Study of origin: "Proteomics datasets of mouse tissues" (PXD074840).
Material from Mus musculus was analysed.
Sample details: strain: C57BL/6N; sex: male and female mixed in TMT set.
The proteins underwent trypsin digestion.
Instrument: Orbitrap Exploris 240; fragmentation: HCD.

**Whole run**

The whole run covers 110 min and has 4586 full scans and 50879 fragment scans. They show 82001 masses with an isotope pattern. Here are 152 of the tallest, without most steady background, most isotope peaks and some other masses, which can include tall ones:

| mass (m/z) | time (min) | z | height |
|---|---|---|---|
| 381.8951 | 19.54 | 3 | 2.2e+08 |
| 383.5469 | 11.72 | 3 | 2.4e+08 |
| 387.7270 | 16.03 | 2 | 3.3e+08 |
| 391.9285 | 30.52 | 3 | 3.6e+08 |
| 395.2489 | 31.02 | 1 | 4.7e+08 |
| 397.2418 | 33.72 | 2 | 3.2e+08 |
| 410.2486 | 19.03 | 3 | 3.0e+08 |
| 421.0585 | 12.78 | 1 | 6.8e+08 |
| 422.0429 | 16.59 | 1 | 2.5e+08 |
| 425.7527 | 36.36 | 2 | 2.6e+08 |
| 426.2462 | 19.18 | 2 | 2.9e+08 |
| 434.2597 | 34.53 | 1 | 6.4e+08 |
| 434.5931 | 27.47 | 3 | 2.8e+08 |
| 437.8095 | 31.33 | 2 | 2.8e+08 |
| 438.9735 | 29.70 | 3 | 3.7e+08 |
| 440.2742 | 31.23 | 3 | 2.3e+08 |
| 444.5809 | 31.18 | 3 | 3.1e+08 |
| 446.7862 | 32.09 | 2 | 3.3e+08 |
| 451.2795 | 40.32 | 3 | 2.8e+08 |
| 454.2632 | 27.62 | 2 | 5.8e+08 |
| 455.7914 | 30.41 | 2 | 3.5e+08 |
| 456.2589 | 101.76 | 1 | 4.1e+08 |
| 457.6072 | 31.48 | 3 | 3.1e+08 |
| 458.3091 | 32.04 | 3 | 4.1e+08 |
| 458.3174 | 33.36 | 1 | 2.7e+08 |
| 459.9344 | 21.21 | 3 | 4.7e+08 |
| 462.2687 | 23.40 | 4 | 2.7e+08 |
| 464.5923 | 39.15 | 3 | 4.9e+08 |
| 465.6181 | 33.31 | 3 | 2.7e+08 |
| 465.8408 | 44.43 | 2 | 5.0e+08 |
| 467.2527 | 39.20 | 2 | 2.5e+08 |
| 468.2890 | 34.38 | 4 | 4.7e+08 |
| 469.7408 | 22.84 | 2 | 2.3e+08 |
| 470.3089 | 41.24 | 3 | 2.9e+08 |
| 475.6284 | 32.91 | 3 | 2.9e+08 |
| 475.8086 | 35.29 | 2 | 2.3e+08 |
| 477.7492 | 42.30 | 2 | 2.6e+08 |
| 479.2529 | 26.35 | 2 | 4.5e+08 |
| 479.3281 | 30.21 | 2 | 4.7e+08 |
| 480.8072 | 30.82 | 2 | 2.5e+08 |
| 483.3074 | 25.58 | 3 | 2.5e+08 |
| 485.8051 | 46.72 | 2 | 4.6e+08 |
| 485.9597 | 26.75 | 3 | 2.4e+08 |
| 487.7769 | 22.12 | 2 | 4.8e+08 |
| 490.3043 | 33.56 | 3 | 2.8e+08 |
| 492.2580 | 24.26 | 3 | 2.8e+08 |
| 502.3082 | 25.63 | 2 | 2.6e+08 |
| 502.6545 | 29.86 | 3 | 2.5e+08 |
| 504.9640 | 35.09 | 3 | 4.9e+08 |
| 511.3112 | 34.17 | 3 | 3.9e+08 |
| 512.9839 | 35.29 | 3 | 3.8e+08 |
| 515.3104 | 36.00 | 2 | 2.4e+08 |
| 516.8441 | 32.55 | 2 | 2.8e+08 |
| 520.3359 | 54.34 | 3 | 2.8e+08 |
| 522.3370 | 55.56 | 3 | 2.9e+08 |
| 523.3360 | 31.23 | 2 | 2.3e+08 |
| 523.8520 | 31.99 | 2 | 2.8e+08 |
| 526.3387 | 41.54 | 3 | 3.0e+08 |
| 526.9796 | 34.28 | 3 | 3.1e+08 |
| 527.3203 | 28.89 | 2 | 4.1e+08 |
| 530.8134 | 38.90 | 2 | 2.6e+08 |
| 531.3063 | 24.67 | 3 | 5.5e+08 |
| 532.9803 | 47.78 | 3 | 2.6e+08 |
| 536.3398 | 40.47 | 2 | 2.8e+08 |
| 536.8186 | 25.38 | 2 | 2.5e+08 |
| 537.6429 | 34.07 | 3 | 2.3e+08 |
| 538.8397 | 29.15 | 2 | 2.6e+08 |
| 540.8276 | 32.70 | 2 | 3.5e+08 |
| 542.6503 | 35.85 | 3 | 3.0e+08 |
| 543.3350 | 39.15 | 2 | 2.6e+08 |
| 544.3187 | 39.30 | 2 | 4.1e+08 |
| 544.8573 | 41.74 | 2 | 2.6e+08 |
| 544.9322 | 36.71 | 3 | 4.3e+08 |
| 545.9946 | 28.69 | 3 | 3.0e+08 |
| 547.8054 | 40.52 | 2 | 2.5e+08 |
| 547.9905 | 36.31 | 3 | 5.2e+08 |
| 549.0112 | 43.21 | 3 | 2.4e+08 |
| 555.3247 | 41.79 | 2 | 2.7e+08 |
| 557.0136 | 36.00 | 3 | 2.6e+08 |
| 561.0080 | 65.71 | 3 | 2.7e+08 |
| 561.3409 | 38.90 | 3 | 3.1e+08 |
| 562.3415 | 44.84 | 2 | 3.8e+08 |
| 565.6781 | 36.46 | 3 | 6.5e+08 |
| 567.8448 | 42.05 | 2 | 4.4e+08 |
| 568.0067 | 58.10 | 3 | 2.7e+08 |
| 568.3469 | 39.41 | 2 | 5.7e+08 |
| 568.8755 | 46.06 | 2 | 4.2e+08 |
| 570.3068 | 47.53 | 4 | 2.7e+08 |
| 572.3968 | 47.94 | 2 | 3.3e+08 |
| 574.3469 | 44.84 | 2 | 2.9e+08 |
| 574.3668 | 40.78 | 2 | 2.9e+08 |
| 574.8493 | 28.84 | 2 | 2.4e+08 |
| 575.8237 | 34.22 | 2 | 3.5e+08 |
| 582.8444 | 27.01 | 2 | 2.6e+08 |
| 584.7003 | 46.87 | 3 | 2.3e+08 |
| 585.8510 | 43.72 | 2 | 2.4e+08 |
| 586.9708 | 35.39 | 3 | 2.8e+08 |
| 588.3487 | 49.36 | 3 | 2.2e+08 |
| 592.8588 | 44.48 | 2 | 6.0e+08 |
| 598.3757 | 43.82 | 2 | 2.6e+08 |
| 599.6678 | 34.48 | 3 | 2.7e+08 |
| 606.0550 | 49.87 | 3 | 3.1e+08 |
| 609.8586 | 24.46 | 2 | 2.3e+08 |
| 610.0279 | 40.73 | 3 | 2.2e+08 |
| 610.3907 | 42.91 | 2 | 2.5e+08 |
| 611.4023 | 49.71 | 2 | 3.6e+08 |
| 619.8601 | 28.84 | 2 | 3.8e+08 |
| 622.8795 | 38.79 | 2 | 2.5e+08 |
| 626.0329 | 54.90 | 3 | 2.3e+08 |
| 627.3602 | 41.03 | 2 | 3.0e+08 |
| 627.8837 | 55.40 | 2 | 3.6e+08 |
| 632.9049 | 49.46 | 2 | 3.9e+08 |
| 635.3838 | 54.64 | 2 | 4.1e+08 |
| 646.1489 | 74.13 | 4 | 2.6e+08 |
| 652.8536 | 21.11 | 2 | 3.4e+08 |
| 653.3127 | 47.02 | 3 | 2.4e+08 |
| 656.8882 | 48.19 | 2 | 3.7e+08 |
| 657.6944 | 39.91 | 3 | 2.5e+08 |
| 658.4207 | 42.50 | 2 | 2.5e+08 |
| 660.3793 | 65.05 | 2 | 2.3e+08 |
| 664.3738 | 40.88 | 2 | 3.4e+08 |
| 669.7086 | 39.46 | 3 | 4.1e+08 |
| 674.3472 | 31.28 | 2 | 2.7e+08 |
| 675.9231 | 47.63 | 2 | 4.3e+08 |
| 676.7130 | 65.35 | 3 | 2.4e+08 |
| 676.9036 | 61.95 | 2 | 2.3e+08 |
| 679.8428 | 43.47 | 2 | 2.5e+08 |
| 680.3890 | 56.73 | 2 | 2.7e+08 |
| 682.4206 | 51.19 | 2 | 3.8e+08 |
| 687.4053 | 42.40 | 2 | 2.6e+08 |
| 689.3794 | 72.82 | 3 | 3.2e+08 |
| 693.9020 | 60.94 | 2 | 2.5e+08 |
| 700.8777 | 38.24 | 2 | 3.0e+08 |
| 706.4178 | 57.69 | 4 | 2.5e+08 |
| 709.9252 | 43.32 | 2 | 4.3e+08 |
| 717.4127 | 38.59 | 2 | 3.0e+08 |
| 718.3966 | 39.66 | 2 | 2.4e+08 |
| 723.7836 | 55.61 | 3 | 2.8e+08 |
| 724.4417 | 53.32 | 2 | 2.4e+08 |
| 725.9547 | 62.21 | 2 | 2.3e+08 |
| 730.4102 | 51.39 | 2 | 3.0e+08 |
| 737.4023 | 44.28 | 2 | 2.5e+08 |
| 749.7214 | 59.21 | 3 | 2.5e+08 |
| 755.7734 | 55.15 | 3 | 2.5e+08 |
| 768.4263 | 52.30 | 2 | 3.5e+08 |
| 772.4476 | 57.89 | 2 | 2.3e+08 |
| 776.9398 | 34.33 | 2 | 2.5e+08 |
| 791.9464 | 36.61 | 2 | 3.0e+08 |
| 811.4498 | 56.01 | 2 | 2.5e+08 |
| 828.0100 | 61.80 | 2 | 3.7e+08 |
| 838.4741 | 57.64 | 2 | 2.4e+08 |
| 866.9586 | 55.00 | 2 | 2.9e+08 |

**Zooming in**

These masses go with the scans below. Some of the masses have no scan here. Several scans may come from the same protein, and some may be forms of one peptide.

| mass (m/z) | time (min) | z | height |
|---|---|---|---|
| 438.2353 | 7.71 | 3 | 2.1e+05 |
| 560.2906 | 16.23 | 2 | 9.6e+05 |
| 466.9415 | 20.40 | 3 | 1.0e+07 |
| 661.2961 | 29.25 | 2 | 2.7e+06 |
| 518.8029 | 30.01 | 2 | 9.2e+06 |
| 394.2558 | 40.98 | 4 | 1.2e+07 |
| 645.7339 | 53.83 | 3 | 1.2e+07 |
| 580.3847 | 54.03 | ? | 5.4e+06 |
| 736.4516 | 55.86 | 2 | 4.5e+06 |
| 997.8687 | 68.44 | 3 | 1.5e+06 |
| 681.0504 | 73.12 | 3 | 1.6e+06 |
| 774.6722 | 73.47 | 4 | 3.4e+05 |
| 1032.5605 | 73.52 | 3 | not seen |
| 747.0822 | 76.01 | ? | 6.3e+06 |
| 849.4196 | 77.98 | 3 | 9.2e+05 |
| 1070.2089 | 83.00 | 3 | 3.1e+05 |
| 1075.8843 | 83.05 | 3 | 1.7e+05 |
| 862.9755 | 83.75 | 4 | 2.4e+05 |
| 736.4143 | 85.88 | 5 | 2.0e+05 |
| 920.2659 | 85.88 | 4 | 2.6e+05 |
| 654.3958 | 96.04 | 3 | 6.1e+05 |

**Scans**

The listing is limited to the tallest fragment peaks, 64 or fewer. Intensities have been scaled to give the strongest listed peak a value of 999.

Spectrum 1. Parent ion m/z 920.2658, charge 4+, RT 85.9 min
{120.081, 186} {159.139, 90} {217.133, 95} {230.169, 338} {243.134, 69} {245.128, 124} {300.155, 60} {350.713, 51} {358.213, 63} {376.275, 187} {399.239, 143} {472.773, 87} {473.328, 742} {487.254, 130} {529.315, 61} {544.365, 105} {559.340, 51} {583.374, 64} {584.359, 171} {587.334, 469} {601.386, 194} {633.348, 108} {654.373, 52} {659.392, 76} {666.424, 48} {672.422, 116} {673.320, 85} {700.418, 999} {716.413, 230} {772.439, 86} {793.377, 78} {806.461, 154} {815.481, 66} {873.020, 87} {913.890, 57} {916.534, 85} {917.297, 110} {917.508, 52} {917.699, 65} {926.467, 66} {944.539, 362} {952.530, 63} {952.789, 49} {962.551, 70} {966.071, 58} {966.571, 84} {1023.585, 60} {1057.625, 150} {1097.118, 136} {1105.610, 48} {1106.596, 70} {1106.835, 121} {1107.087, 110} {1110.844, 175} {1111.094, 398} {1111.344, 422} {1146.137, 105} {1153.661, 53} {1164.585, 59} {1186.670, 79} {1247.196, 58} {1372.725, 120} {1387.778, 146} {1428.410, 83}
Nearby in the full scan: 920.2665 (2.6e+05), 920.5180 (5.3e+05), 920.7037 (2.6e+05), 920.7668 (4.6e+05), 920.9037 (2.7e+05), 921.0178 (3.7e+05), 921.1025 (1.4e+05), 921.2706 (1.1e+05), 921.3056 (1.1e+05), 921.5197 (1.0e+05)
Labelled peaks:
376.275	y1+
473.328	y2+
601.386	y3+
716.413	y4+
815.481	y5+
962.551	y6+
1387.778	y11+
873.020	y12++
966.071	y14++
1023.585	y15++
1097.118	y16++
1153.661	y17++
587.334	b4+
700.418	b5+
944.539	b7+
1057.625	b8+
1186.670	b9+
1372.725	b11+
1146.137	b17++
583.374	y3-H2O+
584.359	y3-NH3+
399.239	y5-H2O++
472.773	y6-H2O++
559.340	a4+
672.422	a5+
217.133	internal PF-CO
243.134	internal LE
245.128	internal PF
300.155	internal LEG
358.213	internal LPF
487.254	internal PFLE
544.365	internal SVK(+229.16)
659.392	internal DSVK(+229.16)
673.320	internal PFLEGE
120.081	Imm-F
230.169	cleaved tag
966.571	y14++ iso1
First choice: (+229.16)-TAGQLPFLEGEIFDSVK(+229.16)PGLSAFVDQPK(+229.16) (firm, 99%)
Protein: Ectonucleoside triphosphate diphosphohydrolase 5 (Entpd5, Q9WUZ9)

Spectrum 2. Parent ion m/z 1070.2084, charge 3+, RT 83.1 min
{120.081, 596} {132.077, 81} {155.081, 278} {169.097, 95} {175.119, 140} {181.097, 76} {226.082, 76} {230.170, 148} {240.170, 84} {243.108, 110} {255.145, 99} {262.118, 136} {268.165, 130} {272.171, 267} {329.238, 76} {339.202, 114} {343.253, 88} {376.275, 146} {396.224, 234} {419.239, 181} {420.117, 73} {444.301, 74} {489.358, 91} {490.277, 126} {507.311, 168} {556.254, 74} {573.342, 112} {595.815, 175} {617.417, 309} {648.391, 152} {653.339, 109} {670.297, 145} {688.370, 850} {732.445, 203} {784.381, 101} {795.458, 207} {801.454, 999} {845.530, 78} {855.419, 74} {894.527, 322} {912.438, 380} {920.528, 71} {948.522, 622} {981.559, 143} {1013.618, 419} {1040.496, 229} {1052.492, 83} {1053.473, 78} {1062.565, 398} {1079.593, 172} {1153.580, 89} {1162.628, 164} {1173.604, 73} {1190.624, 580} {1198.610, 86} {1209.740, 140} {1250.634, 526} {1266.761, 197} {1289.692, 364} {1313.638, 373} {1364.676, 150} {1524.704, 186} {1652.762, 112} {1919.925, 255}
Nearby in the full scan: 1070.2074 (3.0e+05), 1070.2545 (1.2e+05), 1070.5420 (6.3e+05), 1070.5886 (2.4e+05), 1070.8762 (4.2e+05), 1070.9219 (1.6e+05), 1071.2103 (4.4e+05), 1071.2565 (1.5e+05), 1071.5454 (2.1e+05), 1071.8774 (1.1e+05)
Labelled peaks:
175.119	y1+
272.171	y2+
419.239	y3+
490.277	y4+
653.339	y5+
784.381	y6+
855.419	y7+
912.438	y8+
1040.496	y9+
1153.580	y10+
1250.634	y11+
1364.676	y12+
1524.704	y13+
1652.762	y14+
1919.925	y17+
343.253	b1+
444.301	b2+
573.342	b3+
688.370	b4+
801.454	b5+
948.522	b6+
1062.565	b7+
1190.624	b8+
1289.692	b9+
255.145	y2-NH3+
1173.604	b8-NH3+
920.528	a6+
1162.628	a8+
155.081	internal PG
243.108	internal NQ
262.118	internal FN
268.165	internal PGI
339.202	internal PLQ
396.224	internal PGIQ
556.254	internal PGIQC(+57.02)
670.297	internal PGIQC(+57.02)N
120.081	Imm-F
230.170	cleaved tag
First choice: (+229.16)-LTEDLFNQVPGIQC(+57.02)NPLQGAMYAFPR (firm, 99%)
Protein: Alanine aminotransferase 2 (Gpt2, Q8BGT5)

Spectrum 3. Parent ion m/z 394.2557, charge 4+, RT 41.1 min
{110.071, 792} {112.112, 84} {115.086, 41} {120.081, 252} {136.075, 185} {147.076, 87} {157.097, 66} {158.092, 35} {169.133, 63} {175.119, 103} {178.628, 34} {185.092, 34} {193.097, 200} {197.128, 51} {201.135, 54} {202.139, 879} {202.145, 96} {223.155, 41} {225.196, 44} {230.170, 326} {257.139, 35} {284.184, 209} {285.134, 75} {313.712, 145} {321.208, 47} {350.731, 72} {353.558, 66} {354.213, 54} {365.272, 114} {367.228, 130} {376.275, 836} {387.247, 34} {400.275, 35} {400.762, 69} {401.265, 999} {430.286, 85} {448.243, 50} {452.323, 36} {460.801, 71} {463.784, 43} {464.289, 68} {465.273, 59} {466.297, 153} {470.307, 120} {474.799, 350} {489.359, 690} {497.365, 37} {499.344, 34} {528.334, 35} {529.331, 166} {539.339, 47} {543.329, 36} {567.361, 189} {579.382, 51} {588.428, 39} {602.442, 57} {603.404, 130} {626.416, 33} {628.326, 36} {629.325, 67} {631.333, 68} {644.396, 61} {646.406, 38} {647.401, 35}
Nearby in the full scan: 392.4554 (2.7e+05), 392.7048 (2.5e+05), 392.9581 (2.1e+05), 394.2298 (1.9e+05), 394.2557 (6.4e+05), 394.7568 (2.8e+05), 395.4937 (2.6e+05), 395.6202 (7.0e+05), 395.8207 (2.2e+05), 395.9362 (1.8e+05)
Labelled peaks:
376.275	y1+
489.359	y2+
626.416	y3+
313.712	y3++
387.247	y4++
401.265	b3++
474.799	b4++
543.329	b5++
257.139	internal FH-CO
285.134	internal FH
110.071	Imm-H
120.081	Imm-F
230.170	cleaved tag
First choice: (+229.16)-VK(+229.16)DFHLK(+229.16) (good, 90%)
Protein: Alanine aminotransferase 2 (Gpt2, Q8BGT5)

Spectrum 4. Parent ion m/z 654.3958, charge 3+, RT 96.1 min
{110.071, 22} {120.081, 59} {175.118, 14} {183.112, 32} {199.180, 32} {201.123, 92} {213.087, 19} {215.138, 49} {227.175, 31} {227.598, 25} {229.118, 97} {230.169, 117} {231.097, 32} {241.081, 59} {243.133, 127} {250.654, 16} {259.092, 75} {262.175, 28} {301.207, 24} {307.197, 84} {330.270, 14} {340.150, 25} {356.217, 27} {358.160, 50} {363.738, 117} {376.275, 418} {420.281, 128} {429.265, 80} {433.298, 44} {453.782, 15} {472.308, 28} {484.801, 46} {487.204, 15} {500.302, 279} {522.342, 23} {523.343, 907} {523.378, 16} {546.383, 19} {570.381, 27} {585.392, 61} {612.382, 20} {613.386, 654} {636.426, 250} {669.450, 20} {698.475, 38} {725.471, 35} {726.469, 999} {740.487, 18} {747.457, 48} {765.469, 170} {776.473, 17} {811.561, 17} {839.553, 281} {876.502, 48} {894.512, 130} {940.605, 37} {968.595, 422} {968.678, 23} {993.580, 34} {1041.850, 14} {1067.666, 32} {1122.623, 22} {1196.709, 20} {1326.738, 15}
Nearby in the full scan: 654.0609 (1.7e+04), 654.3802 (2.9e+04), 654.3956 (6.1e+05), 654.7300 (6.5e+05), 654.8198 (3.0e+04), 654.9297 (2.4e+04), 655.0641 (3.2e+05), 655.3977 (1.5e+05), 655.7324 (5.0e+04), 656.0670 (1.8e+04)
Labelled peaks:
376.275	y1+
523.343	y2+
262.175	y2++
636.426	y3+
765.469	y4+
894.512	y5+
993.580	y6+
1122.623	y7+
301.207	b1+
429.265	b2+
500.302	b3+
613.386	b4+
726.469	b5+
839.553	b6+
968.595	b7+
1067.666	b8+
1196.709	b9+
747.457	y4-H2O+
876.502	y5-H2O+
472.308	a3+
585.392	a4+
698.475	a5+
811.561	a6+
940.605	a7+
199.180	internal LL-CO
201.123	internal EV-CO
215.138	internal LE-CO
227.175	internal LL
229.118	internal EV
231.097	internal EE-CO
241.081	internal EE-H2O
243.133	internal LE
259.092	internal EE
340.150	internal EVE-H2O
356.217	internal LLE
358.160	internal EVE
487.204	internal EVEE
120.081	Imm-F
230.169	cleaved tag
First choice: (+229.16)-AQALLLEVEEIFK(+229.16) (firm, 99%)
Protein: Ectonucleoside triphosphate diphosphohydrolase 5 (Entpd5, Q9WUZ9)

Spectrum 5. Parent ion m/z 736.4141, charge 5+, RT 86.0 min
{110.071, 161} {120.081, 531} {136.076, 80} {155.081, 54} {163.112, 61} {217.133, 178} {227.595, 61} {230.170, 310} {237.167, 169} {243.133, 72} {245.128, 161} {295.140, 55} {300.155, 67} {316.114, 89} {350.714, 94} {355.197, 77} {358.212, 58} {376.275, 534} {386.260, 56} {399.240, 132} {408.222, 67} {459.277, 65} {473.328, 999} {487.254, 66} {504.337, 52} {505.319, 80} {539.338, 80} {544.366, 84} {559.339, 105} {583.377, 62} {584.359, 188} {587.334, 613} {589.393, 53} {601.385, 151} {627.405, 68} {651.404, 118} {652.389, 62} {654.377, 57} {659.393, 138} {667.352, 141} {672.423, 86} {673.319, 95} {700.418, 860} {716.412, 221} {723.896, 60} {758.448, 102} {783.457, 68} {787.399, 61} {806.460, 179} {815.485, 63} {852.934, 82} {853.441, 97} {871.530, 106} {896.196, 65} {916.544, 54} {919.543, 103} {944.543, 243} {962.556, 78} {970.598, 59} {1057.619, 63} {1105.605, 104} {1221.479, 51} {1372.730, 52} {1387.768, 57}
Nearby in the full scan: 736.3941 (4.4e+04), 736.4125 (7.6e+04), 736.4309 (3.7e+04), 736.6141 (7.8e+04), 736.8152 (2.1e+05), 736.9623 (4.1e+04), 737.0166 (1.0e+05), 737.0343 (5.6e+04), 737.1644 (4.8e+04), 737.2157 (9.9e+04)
The same neutral mass as scan 1, in a different charge state and at about the same time. The peaks in common include scan 1's b11+, y1+, y2+, y3+, y4+, y5+, y6+ and y11+.
Labelled peaks:
376.275	y1+
473.328	y2+
237.167	y2++
601.385	y3+
716.412	y4+
815.485	y5+
962.556	y6+
1387.768	y11+
459.277	b3+
587.334	b4+
700.418	b5+
944.543	b7+
1057.619	b8+
1372.730	b11+
583.377	y3-H2O+
584.359	y3-NH3+
399.240	y5-H2O++
559.339	a4+
672.423	a5+
916.544	a7+
155.081	internal PG
217.133	internal PF-CO
243.133	internal LE
245.128	internal PF
300.155	internal LEG
316.114	internal EGE
355.197	internal PGLS
358.212	internal LPF
487.254	internal PFLE
544.366	internal SVK(+229.16)
659.393	internal DSVK(+229.16)
673.319	internal PFLEGE
120.081	Imm-F
230.170	cleaved tag
First choice: (+229.16)-TAGQLPFLEGEIFDSVK(+229.16)PGLSAFVDQPK(+229.16) (good, 90%)
Protein: Ectonucleoside triphosphate diphosphohydrolase 5 (Entpd5, Q9WUZ9)
Another precursor seems to contribute: (+229.16)-LLGNMIVIVLGHHLGK(+229.16)DFTPAAQAAFQK(+229.16), charge 5, m/z 736.23; its peaks: y2+ 504.337, b4+ 627.405, y3+ 651.404, b6+ 871.530, b7+ 970.598

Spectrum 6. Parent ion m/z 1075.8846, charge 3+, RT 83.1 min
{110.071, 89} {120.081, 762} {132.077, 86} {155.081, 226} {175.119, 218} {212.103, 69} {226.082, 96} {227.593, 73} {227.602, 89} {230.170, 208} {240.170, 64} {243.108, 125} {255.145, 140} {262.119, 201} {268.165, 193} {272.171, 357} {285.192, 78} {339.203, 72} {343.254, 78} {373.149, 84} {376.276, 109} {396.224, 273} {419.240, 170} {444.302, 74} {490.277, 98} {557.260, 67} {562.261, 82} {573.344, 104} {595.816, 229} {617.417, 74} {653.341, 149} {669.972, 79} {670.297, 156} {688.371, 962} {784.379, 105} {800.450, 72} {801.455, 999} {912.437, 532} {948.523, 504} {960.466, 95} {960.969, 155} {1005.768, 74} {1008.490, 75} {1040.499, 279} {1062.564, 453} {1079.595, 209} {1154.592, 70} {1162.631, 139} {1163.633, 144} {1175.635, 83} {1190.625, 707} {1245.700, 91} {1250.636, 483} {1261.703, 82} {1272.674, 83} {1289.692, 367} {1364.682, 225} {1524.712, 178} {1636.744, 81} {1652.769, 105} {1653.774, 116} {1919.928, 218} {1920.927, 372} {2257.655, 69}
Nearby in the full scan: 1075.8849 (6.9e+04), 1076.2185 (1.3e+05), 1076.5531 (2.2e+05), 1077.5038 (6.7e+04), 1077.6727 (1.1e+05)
Labelled peaks:
175.119	y1+
272.171	y2+
419.240	y3+
490.277	y4+
653.341	y5+
784.379	y6+
912.437	y8+
1040.499	y9+
1250.636	y11+
1364.682	y12+
1524.712	y13+
1652.769	y14+
343.254	b1+
444.302	b2+
573.344	b3+
688.371	b4+
801.455	b5+
948.523	b6+
1062.564	b7+
1190.625	b8+
1289.692	b9+
255.145	y2-NH3+
1272.674	b9-NH3+
1162.631	a8+
1261.703	a9+
212.103	internal NP
243.108	internal NQ
262.119	internal FN
339.203	internal PLQ
396.224	internal PLQG
120.081	Imm-F
230.170	cleaved tag
1163.633	a8+ iso1
1653.774	y14+ iso1
First choice: (+229.16)-LTEDLFNQVP(+15.99)GIQC(+57.02)NPLQGAMYAFPR picked at isotope +1 (good, 90%)
Protein: Alanine aminotransferase 2 (Gpt2, Q8BGT5)

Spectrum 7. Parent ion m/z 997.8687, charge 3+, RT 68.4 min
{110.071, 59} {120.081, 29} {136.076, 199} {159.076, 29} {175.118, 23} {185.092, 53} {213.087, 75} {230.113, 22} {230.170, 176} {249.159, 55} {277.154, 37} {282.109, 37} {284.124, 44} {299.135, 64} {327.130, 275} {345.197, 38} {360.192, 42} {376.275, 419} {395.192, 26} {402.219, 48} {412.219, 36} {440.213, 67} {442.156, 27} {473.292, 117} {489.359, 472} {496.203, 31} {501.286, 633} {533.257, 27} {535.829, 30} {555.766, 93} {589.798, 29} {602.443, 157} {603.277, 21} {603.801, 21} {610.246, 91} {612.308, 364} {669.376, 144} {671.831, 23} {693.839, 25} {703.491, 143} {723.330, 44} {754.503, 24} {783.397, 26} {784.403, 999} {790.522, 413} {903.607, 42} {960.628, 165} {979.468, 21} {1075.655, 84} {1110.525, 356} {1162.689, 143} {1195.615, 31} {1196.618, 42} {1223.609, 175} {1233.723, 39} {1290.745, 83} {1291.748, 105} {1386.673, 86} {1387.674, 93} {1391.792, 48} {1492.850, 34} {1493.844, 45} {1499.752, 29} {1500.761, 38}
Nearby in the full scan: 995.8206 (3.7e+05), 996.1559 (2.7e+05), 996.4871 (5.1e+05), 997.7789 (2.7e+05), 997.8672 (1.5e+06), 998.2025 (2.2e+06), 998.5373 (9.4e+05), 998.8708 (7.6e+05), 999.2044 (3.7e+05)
Labelled peaks:
376.275	y1+
489.359	y2+
602.443	y3+
703.491	y4+
790.522	y5+
903.607	y6+
960.628	y7+
1075.655	y8+
1162.689	y9+
1233.723	y10+
1290.745	y11+
1391.792	y12+
1492.850	y13+
345.197	b1+
402.219	b2+
501.286	b3+
669.376	b5+
784.403	b6+
1110.525	b9+
1223.609	b10+
1386.673	b11+
1499.752	b12+
473.292	a3+
1195.615	a10+
159.076	internal TG
185.092	internal DP-CO
213.087	internal DP
230.113	internal TGA
249.159	internal IY-CO
277.154	internal IY
284.124	internal PAD
327.130	internal PDN
440.213	internal PDNI
442.156	internal DPDN
496.203	internal PADPD
603.277	internal PDNIY
610.246	internal PADPDN
136.076	Imm-Y
230.170	cleaved tag
1196.618	a10+ iso1
1291.748	y11+ iso1
1387.674	b11+ iso1
1493.844	y13+ iso1
1500.761	b12+ iso1
First choice: (+229.16)-DGVPADPDNIYLTTGASDGISTILK(+229.16) (firm, 99%)
Protein: Alanine aminotransferase 2 (Gpt2, Q8BGT5)

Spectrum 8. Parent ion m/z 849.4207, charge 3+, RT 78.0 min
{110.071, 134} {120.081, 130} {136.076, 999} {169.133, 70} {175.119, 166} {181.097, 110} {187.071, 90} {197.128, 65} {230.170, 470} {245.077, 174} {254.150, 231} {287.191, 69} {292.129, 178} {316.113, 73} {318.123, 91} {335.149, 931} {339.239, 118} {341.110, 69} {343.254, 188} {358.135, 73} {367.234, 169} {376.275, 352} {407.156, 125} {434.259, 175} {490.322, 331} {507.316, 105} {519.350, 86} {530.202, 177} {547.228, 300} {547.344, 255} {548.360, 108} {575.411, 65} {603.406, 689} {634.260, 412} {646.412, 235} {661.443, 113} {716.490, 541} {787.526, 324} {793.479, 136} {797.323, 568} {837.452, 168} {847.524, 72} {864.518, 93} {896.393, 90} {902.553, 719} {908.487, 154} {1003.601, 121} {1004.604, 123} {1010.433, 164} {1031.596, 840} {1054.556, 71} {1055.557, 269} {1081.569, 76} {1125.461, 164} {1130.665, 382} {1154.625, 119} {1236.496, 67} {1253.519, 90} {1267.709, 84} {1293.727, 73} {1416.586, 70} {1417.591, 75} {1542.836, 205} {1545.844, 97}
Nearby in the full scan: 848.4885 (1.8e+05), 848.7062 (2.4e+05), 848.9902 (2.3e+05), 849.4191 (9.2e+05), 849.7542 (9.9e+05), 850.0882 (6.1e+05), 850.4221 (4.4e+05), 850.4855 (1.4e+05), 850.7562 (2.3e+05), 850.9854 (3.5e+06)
Labelled peaks:
175.119	y1+
335.149	y2+
547.228	y4+
634.260	y5+
797.323	y6+
896.393	y7+
1010.433	y8+
1125.461	y9+
1253.519	y10+
1416.586	y11+
343.254	b1+
490.322	b2+
603.406	b3+
716.490	b4+
787.526	b5+
902.553	b6+
1031.596	b7+
1130.665	b8+
1293.727	b9+
318.123	y2-NH3+
530.202	y4-NH3+
1236.496	y10-NH3+
575.411	a3+
1003.601	a7+
187.071	internal AD
245.077	internal DE
292.129	internal YQ
316.113	internal ADE
358.135	internal QDN
407.156	internal YQD
120.081	Imm-F
136.076	Imm-Y
230.170	cleaved tag
1004.604	a7+ iso1
1417.591	y11+ iso1
First choice: (+229.16)-LFLLADEVYQDNVYSPDC(+57.02)R (firm, 99%)
Protein: Alanine aminotransferase 2 (Gpt2, Q8BGT5)

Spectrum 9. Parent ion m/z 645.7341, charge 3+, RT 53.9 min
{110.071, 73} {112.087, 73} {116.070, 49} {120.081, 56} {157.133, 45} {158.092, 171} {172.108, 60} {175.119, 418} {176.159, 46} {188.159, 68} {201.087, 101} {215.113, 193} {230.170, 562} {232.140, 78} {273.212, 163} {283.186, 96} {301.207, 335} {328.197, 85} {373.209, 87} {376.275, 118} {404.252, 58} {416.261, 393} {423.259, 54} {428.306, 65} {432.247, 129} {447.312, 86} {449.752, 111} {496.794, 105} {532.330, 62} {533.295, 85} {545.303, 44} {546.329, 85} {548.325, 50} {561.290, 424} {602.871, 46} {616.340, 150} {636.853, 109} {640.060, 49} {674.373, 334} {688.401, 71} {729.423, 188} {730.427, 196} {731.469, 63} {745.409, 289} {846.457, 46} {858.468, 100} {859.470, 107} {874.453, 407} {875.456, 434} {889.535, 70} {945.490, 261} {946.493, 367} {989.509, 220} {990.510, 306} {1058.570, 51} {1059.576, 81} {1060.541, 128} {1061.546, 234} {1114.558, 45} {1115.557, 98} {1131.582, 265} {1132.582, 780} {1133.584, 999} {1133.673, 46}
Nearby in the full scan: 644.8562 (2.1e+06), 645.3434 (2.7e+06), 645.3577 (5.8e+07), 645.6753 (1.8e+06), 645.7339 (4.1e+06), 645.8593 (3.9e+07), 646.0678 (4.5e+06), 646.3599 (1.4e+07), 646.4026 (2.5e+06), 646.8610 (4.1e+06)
Labelled peaks:
376.275	y1+
447.312	y2+
423.259	b3++
496.794	b4++
546.329	b5++
602.871	b6++
688.401	b8++
640.060	prec-NH3+++
120.081	Imm-F
230.170	cleaved tag
First choice: (+229.16)-EK(+229.16)EFVLGNLAK(+229.16) (good, 90%)
Protein: Alanine aminotransferase 2 (Gpt2, Q8BGT5)
Another precursor seems to contribute: (+229.16)-AMEIAEALGR, charge 2, m/z 645.36; its peaks: y1+ 175.119, y2+ 232.140, y4+ 416.261, b2+ 432.247, y5+ 545.303, b3+ 561.290, y6+ 616.340, b4+ 674.373, y7+ 729.423, b5+ 745.409, y8+ 858.468, b6+ 874.453, b7+ 945.490, y9+ 989.509, b8+ 1058.570

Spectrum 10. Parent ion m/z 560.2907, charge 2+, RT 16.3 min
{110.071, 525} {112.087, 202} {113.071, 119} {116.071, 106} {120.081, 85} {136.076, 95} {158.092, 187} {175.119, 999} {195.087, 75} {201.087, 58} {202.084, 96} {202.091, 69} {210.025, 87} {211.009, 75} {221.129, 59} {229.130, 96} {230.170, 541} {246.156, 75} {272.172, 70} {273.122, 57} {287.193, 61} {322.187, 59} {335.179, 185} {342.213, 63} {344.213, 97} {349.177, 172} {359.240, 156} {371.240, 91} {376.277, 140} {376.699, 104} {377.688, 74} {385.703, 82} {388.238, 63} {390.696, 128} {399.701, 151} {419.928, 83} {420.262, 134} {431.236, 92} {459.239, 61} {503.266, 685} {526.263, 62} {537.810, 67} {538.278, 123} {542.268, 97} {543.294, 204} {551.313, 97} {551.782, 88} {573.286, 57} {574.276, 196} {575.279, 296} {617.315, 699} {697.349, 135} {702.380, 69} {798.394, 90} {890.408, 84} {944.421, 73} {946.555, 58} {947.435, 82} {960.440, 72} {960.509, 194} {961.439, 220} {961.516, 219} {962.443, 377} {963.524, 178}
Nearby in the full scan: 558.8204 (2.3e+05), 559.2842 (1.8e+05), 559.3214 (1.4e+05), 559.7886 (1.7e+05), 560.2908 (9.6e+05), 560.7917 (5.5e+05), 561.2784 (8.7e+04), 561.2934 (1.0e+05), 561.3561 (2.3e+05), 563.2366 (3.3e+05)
Labelled peaks:
175.119	y1+
322.187	y2+
617.315	y5+
287.193	b1+
388.238	b2+
503.266	b3+
697.349	b5+
349.177	b5++
798.394	b6+
399.701	b6++
158.092	y1-NH3+
390.696	b6-H2O++
551.782	prec-NH3++
195.087	internal GH
110.071	Imm-H
112.087	Imm-R-NH3
120.081	Imm-F
230.170	cleaved tag
First choice: (+229.16)-GTDGHTFR (firm, 99%)
Protein: Ectonucleoside triphosphate diphosphohydrolase 5 (Entpd5, Q9WUZ9)

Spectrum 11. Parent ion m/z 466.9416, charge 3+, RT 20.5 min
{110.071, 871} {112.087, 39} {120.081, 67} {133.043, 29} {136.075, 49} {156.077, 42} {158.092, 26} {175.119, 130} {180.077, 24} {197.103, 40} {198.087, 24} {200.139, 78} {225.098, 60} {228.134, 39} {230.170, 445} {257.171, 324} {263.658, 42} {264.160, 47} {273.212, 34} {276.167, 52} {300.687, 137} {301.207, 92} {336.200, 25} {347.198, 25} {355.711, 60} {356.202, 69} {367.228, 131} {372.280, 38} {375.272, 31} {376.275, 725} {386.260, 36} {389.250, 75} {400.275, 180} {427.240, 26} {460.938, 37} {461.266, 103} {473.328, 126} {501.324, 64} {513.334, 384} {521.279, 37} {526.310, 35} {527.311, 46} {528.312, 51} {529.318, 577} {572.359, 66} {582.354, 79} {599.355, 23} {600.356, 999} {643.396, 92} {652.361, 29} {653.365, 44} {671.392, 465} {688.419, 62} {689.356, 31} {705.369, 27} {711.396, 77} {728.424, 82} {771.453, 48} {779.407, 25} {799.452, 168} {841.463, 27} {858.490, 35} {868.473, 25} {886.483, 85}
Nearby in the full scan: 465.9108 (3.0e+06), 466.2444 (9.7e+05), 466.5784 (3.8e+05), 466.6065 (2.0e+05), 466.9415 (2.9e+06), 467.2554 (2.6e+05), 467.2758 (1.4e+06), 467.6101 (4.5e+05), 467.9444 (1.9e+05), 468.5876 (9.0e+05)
Labelled peaks:
376.275	y1+
513.334	y2+
257.171	y2++
300.687	y3++
728.424	y4+
301.207	b1+
400.275	b2+
529.318	b3+
600.356	b4+
671.392	b5+
799.452	b6+
886.483	b7+
582.354	y3-H2O+
711.396	y4-NH3+
355.711	y4-H2O++
356.202	y4-NH3++
427.240	y6-NH3++
868.473	b7-H2O+
273.212	a1+
372.280	a2+
501.324	a3+
572.359	a4+
643.396	a5+
771.453	a6+
858.490	a7+
460.938	prec-H2O+++
461.266	prec-NH3+++
197.103	internal SH-CO
225.098	internal SH
110.071	Imm-H
230.170	cleaved tag
First choice: (+229.16)-AVEAAQSHK(+229.16) (firm, 99%)
Protein: Alanine aminotransferase 2 (Gpt2, Q8BGT5)

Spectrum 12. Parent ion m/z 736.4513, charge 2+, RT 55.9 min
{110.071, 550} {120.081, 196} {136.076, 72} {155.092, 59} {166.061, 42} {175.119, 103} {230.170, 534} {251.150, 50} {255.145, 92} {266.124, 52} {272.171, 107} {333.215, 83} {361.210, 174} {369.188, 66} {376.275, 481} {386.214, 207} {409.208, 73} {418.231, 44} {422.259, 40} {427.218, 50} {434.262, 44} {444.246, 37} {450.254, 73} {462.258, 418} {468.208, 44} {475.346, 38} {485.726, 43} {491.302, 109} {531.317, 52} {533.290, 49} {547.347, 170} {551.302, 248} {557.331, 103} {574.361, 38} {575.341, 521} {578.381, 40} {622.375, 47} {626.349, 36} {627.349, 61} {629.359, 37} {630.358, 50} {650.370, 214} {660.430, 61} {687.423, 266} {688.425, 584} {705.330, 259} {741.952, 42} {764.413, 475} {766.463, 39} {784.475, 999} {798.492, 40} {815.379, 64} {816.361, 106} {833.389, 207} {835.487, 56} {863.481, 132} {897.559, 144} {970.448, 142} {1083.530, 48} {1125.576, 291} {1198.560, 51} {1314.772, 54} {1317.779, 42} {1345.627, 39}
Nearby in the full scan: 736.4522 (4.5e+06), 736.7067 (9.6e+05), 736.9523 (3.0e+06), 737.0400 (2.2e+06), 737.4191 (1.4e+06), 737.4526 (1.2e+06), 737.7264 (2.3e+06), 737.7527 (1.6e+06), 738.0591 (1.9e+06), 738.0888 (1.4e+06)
Labelled peaks:
376.275	y1+
491.302	y2+
687.423	y4+
784.475	y5+
897.559	y6+
361.210	b1+
462.258	b2+
575.341	b3+
688.425	b4+
766.463	y5-H2O+
444.246	b2-H2O+
557.331	b3-H2O+
333.215	a1+
434.262	a2+
547.347	a3+
660.430	a4+
409.208	internal PPVD
230.170	cleaved tag
First choice: (+229.16)-MTILPPVDK(+229.16) (firm, 99%)
Protein: Alanine aminotransferase 2 (Gpt2, Q8BGT5)
Another precursor seems to contribute: (+229.16)-GYTVNVFDIHQGFDNPR, charge 3, m/z 736.71; its peaks: y1+ 175.119, y2+ 272.171, y3+ 386.214, b2+ 450.254, b3+ 551.302, b4+ 650.370, y6+ 705.330, b5+ 764.413, y7+ 833.389, b6+ 863.481, y8+ 970.448, y9+ 1083.530, b8+ 1125.576, y10+ 1198.560, y11+ 1345.627

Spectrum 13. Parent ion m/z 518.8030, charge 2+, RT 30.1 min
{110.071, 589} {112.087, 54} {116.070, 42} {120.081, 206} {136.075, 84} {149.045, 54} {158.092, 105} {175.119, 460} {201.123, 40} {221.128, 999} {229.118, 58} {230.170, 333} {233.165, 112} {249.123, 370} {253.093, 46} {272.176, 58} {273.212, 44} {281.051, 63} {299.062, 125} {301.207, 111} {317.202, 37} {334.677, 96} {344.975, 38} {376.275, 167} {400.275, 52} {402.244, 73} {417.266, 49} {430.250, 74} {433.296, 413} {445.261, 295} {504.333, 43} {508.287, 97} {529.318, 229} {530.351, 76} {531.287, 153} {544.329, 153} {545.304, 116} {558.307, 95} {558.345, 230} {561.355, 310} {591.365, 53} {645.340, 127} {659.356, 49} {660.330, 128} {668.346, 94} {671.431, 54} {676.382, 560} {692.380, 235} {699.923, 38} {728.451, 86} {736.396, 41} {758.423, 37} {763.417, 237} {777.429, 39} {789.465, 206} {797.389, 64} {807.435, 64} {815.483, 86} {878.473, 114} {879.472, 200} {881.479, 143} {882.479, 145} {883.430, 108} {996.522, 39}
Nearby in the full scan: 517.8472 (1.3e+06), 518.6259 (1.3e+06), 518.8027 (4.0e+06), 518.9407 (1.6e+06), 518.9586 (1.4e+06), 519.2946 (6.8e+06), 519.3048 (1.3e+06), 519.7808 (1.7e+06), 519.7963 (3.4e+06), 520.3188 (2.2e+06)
Labelled peaks:
175.119	y1+
508.287	y4+
736.396	y6+
301.207	b1+
400.275	b2+
529.318	b3+
692.380	b4+
763.417	b5+
158.092	y1-NH3+
273.212	a1+
112.087	Imm-R-NH3
136.075	Imm-Y
230.170	cleaved tag
First choice: (+229.16)-AVEYAVR (firm, 99%)
Protein: Alanine aminotransferase 2 (Gpt2, Q8BGT5)

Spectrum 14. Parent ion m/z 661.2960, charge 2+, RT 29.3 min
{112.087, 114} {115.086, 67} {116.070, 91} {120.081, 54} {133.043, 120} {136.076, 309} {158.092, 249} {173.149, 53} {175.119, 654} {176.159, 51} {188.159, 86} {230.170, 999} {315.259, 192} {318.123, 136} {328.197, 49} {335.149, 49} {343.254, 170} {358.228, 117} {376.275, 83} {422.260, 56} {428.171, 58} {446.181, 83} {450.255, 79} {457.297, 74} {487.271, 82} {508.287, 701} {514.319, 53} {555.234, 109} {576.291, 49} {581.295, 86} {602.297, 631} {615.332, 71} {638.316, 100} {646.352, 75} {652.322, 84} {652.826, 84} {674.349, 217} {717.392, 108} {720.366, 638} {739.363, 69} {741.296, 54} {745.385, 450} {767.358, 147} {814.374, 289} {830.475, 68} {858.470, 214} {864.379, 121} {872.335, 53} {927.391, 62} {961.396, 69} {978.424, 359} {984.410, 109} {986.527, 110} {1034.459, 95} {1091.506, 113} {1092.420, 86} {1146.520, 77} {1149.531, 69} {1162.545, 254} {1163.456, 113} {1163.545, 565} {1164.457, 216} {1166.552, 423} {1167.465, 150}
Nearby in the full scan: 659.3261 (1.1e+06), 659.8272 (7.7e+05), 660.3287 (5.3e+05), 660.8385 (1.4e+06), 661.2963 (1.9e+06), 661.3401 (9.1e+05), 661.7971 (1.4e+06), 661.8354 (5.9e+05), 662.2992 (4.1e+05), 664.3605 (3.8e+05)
Labelled peaks:
175.119	y1+
555.234	y4+
741.296	y6+
872.335	y7+
450.255	b2+
581.295	b3+
638.316	b4+
767.358	b5+
927.391	b6+
984.410	b7+
158.092	y1-NH3+
422.260	a2+
739.363	a5+
112.087	Imm-R-NH3
133.043	Imm-C(cam)
136.076	Imm-Y
230.170	cleaved tag
First choice: (+229.16)-GYMGEC(+57.02)GYR (firm, 99%)
Protein: Alanine aminotransferase 2 (Gpt2, Q8BGT5)

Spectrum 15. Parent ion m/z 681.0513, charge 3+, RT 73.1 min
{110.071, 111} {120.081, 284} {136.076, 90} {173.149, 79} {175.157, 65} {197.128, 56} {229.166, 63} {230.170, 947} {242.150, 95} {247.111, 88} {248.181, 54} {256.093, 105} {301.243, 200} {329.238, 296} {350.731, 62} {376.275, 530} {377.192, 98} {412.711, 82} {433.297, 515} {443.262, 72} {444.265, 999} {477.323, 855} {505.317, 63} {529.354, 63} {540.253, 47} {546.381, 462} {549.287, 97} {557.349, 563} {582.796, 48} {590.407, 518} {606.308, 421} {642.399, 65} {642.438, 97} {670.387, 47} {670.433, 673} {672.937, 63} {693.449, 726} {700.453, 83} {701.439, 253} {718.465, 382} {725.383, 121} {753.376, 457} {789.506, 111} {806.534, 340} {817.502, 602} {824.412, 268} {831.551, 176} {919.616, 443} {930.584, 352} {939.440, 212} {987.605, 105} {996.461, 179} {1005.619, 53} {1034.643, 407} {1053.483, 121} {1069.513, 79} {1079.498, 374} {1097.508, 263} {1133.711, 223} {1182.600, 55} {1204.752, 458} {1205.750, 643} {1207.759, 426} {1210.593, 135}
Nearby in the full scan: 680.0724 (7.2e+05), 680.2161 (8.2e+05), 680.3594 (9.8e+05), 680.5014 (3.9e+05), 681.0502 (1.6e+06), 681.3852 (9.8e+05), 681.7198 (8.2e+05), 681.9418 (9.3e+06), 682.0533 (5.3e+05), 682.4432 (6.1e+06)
Labelled peaks:
376.275	y1+
477.323	y2+
590.407	y3+
718.465	y4+
831.551	y5+
549.287	b3+
606.308	b4+
753.376	b5+
824.412	b6+
939.440	b7+
996.461	b8+
1097.508	b9+
1210.593	b10+
700.453	y4-H2O+
701.439	y4-NH3+
350.731	y4-H2O++
1079.498	b9-H2O+
725.383	a5+
1069.513	a9+
1182.600	a10+
120.081	Imm-F
230.170	cleaved tag
First choice: (+229.16)-DGFGFADGTLLQLTK(+229.16) (firm, 99%)
Protein: Ectonucleoside triphosphate diphosphohydrolase 5 (Entpd5, Q9WUZ9)
Another precursor seems to contribute: (+229.16)-VDLLFLGK(+229.16), charge 2, m/z 681.94; its peaks: y2+ 433.297, b2+ 444.265, y3+ 546.381, b3+ 557.349, b4+ 670.433, y4+ 693.449, y5+ 806.534, b5+ 817.502, y6+ 919.616, b6+ 930.584, b7+ 987.605, y7+ 1034.643

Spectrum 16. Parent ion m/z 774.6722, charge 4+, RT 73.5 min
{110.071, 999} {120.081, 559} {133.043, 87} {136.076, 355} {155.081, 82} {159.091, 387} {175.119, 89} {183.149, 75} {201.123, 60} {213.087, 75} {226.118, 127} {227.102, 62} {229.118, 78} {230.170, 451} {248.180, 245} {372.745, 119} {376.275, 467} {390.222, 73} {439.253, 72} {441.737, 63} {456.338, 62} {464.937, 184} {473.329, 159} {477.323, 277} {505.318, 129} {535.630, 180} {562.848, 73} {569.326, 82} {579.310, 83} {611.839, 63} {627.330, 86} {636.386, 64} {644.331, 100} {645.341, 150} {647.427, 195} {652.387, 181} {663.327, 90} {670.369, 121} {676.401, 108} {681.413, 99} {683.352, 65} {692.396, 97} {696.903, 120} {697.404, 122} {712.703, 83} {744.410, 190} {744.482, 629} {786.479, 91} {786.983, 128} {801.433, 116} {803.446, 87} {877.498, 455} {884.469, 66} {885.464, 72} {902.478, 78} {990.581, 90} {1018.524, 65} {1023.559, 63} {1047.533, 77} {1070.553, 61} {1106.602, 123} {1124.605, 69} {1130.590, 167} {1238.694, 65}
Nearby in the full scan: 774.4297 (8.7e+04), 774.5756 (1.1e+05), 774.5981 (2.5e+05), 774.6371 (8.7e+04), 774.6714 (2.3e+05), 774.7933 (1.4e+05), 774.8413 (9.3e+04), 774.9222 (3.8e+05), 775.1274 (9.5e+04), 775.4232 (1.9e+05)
Labelled peaks:
376.275	y1+
505.318	y2+
652.387	y3+
877.498	y5+
439.253	y5++
990.581	y6+
569.326	y7++
1238.694	y8+
676.401	y9++
645.341	b4+
744.410	b5+
801.433	b6+
902.478	b7+
1130.590	b9+
627.330	b4-H2O+
884.469	b7-H2O+
120.081	Imm-F
230.170	cleaved tag
885.464	b7-H2O+ iso1
First choice: (+229.16)-GQETVGTLDLGGASTQITFLPQFEK(+229.16) (firm, 99%)
Protein: Ectonucleoside triphosphate diphosphohydrolase 5 (Entpd5, Q9WUZ9)

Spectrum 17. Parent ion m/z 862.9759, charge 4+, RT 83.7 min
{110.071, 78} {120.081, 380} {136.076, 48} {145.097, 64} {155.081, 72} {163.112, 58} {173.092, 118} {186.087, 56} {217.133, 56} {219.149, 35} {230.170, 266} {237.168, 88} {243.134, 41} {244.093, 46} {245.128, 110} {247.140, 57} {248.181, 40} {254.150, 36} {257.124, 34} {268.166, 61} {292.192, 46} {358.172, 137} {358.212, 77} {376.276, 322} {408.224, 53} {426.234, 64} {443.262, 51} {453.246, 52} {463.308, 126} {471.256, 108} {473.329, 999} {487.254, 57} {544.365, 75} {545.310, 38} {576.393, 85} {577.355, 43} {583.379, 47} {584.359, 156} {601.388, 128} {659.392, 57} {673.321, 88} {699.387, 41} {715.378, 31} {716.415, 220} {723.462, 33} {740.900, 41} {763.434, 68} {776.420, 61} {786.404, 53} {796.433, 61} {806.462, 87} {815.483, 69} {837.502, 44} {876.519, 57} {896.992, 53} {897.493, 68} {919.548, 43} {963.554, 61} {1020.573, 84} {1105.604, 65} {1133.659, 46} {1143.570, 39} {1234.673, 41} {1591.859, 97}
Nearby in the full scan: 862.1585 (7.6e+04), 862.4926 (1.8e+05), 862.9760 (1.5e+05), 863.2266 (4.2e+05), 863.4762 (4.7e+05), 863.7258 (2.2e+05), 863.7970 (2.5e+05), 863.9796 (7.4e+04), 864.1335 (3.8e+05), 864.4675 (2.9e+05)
Relative to scan 1, the neutral mass is about 229.16 Da lighter. Recurring here: that scan's y1+, y2+, y3+, y4+ and y5+. Moved by the same mass: that scan's b4+ to 358.172, b5+ to 471.256, b7+ to 715.378, b11+ to 1143.570.
Labelled peaks:
376.276	y1+
473.329	y2+
237.168	y2++
601.388	y3+
716.415	y4+
815.483	y5+
173.092	b2+
358.172	b4+
471.256	b5+
715.378	b7+
1143.570	b11+
583.379	y3-H2O+
584.359	y3-NH3+
699.387	y4-NH3+
155.081	b2-H2O+
453.246	b5-H2O+
145.097	a2+
443.262	a5+
186.087	internal GQ
217.133	internal PF-CO
243.134	internal LE
244.093	internal DQ
245.128	internal PF
257.124	internal AGQ
268.166	internal PGL
358.212	internal LPF
426.234	internal PGLSA
487.254	internal PFLE
544.365	internal SVK(+229.16)
659.392	internal DSVK(+229.16)
673.321	internal PFLEGE
120.081	Imm-F
230.170	cleaved tag
First choice: TAGQLPFLEGEIFDSVK(+229.16)PGLSAFVDQPK(+229.16) (good, 90%)
Protein: Ectonucleoside triphosphate diphosphohydrolase 5 (Entpd5, Q9WUZ9)

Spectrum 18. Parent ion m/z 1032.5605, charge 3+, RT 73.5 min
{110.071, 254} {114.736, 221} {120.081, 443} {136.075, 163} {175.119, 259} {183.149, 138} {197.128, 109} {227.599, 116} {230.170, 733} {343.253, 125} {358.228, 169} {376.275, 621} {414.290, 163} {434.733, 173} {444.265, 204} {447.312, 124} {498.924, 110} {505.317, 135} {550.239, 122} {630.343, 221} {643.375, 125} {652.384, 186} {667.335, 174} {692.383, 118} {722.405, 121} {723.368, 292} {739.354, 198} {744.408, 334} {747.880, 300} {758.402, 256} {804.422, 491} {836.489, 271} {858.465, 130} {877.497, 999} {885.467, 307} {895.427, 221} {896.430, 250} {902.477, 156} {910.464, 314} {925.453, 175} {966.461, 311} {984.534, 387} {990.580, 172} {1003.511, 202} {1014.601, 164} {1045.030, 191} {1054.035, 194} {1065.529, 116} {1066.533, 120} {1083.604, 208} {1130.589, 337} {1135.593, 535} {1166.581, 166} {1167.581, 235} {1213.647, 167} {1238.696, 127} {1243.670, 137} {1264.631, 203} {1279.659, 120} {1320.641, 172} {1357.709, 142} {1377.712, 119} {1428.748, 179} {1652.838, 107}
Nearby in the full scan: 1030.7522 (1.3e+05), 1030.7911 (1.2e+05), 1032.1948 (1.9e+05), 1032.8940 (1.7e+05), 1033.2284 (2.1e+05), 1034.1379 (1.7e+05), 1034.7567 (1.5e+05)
The same neutral mass as scan 16, in a different charge state and at about the same time. The peaks in common include that scan's b7+, b9+, y1+, y2+, y3+, y5+, y6+ and y8+.
Labelled peaks:
376.275	y1+
505.317	y2+
652.384	y3+
877.497	y5+
990.580	y6+
1238.696	y8+
744.408	b5+
902.477	b7+
1130.589	b9+
1243.670	b10+
1357.709	b12+
1428.748	b13+
120.081	Imm-F
230.170	cleaved tag
First choice: (+229.16)-GQETVGTLDLGGASTQITFLPQFEK(+229.16) (firm, 99%)
Protein: Ectonucleoside triphosphate diphosphohydrolase 5 (Entpd5, Q9WUZ9)

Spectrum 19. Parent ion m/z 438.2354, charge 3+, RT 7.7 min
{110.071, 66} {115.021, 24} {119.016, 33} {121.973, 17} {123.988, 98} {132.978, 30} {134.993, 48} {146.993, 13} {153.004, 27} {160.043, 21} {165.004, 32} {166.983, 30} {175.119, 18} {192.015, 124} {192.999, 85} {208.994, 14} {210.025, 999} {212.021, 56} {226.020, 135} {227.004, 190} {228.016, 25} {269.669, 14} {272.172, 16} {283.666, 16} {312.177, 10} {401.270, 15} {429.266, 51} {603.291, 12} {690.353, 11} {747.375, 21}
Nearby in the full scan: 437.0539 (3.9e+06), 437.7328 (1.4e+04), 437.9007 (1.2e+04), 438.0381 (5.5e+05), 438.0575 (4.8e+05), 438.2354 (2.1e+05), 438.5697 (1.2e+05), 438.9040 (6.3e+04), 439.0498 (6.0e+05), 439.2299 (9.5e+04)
Labelled peaks:
175.119	y1+
690.353	y7+
747.375	y8+
429.266	b3+
283.666	b4++
312.177	b5++
401.270	a3+
110.071	Imm-H
First choice: (+229.16)-AGAHGSSAAAQR (good, 90%)
Protein: Formylglycine-generating enzyme (Sumf1, Q8R0F3)

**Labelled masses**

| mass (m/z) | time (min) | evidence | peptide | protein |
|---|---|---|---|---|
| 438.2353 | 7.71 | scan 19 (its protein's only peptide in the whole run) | (+229.16)-AGAHGSSAAAQR | Sumf1 (rests on one peptide) |
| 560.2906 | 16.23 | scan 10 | (+229.16)-GTDGHTFR | Entpd5 |
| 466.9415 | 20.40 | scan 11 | (+229.16)-AVEAAQSHK(+229.16) | Gpt2 |
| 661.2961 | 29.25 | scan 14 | (+229.16)-GYMGEC(+57.02)GYR | Gpt2 |
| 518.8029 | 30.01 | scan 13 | (+229.16)-AVEYAVR | Gpt2 |
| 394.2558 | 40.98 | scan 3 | (+229.16)-VK(+229.16)DFHLK(+229.16) | Gpt2 |
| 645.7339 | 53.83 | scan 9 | (+229.16)-EK(+229.16)EFVLGNLAK(+229.16) | Gpt2 |
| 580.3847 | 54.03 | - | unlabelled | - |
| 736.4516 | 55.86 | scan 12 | (+229.16)-MTILPPVDK(+229.16) | Gpt2 |
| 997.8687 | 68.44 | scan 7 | (+229.16)-DGVPADPDNIYLTTGASDGISTILK(+229.16) | Gpt2 |
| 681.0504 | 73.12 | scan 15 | (+229.16)-DGFGFADGTLLQLTK(+229.16) | Entpd5 |
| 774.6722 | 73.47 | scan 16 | (+229.16)-GQETVGTLDLGGASTQITFLPQFEK(+229.16) | Entpd5 |
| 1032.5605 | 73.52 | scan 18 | (+229.16)-GQETVGTLDLGGASTQITFLPQFEK(+229.16) | Entpd5 |
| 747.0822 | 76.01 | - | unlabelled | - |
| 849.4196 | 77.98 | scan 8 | (+229.16)-LFLLADEVYQDNVYSPDC(+57.02)R | Gpt2 |
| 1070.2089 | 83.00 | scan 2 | (+229.16)-LTEDLFNQVPGIQC(+57.02)NPLQGAMYAFPR | Gpt2 |
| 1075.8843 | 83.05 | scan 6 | (+229.16)-LTEDLFNQVP(+15.99)GIQC(+57.02)NPLQGAMYAFPR picked at isotope +1 | Gpt2 |
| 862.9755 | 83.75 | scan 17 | TAGQLPFLEGEIFDSVK(+229.16)PGLSAFVDQPK(+229.16) | Entpd5 |
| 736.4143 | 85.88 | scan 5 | (+229.16)-TAGQLPFLEGEIFDSVK(+229.16)PGLSAFVDQPK(+229.16) | Entpd5 |
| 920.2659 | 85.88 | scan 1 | (+229.16)-TAGQLPFLEGEIFDSVK(+229.16)PGLSAFVDQPK(+229.16) | Entpd5 |
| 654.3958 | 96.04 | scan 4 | (+229.16)-AQALLLEVEEIFK(+229.16) | Entpd5 |

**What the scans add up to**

- Scans 1, 4, 5, 10, 15, 16, 17 and 18: 5 peptides of Ectonucleoside triphosphate diphosphohydrolase 5 (Entpd5, Q9WUZ9). These scans cover residues 70-97, 140-152, 190-214, 261-268 and 388-402 of its 427 residues.
- Scans 2, 3, 6, 7, 8, 9, 11, 12, 13 and 14: 9 peptides of Alanine aminotransferase 2 (Gpt2, Q8BGT5). These scans cover residues 59-65, 171-195, 293-311, 341-349, 404-414, 418-443, 450-458, 494-502 and 510-516 of its 522 residues.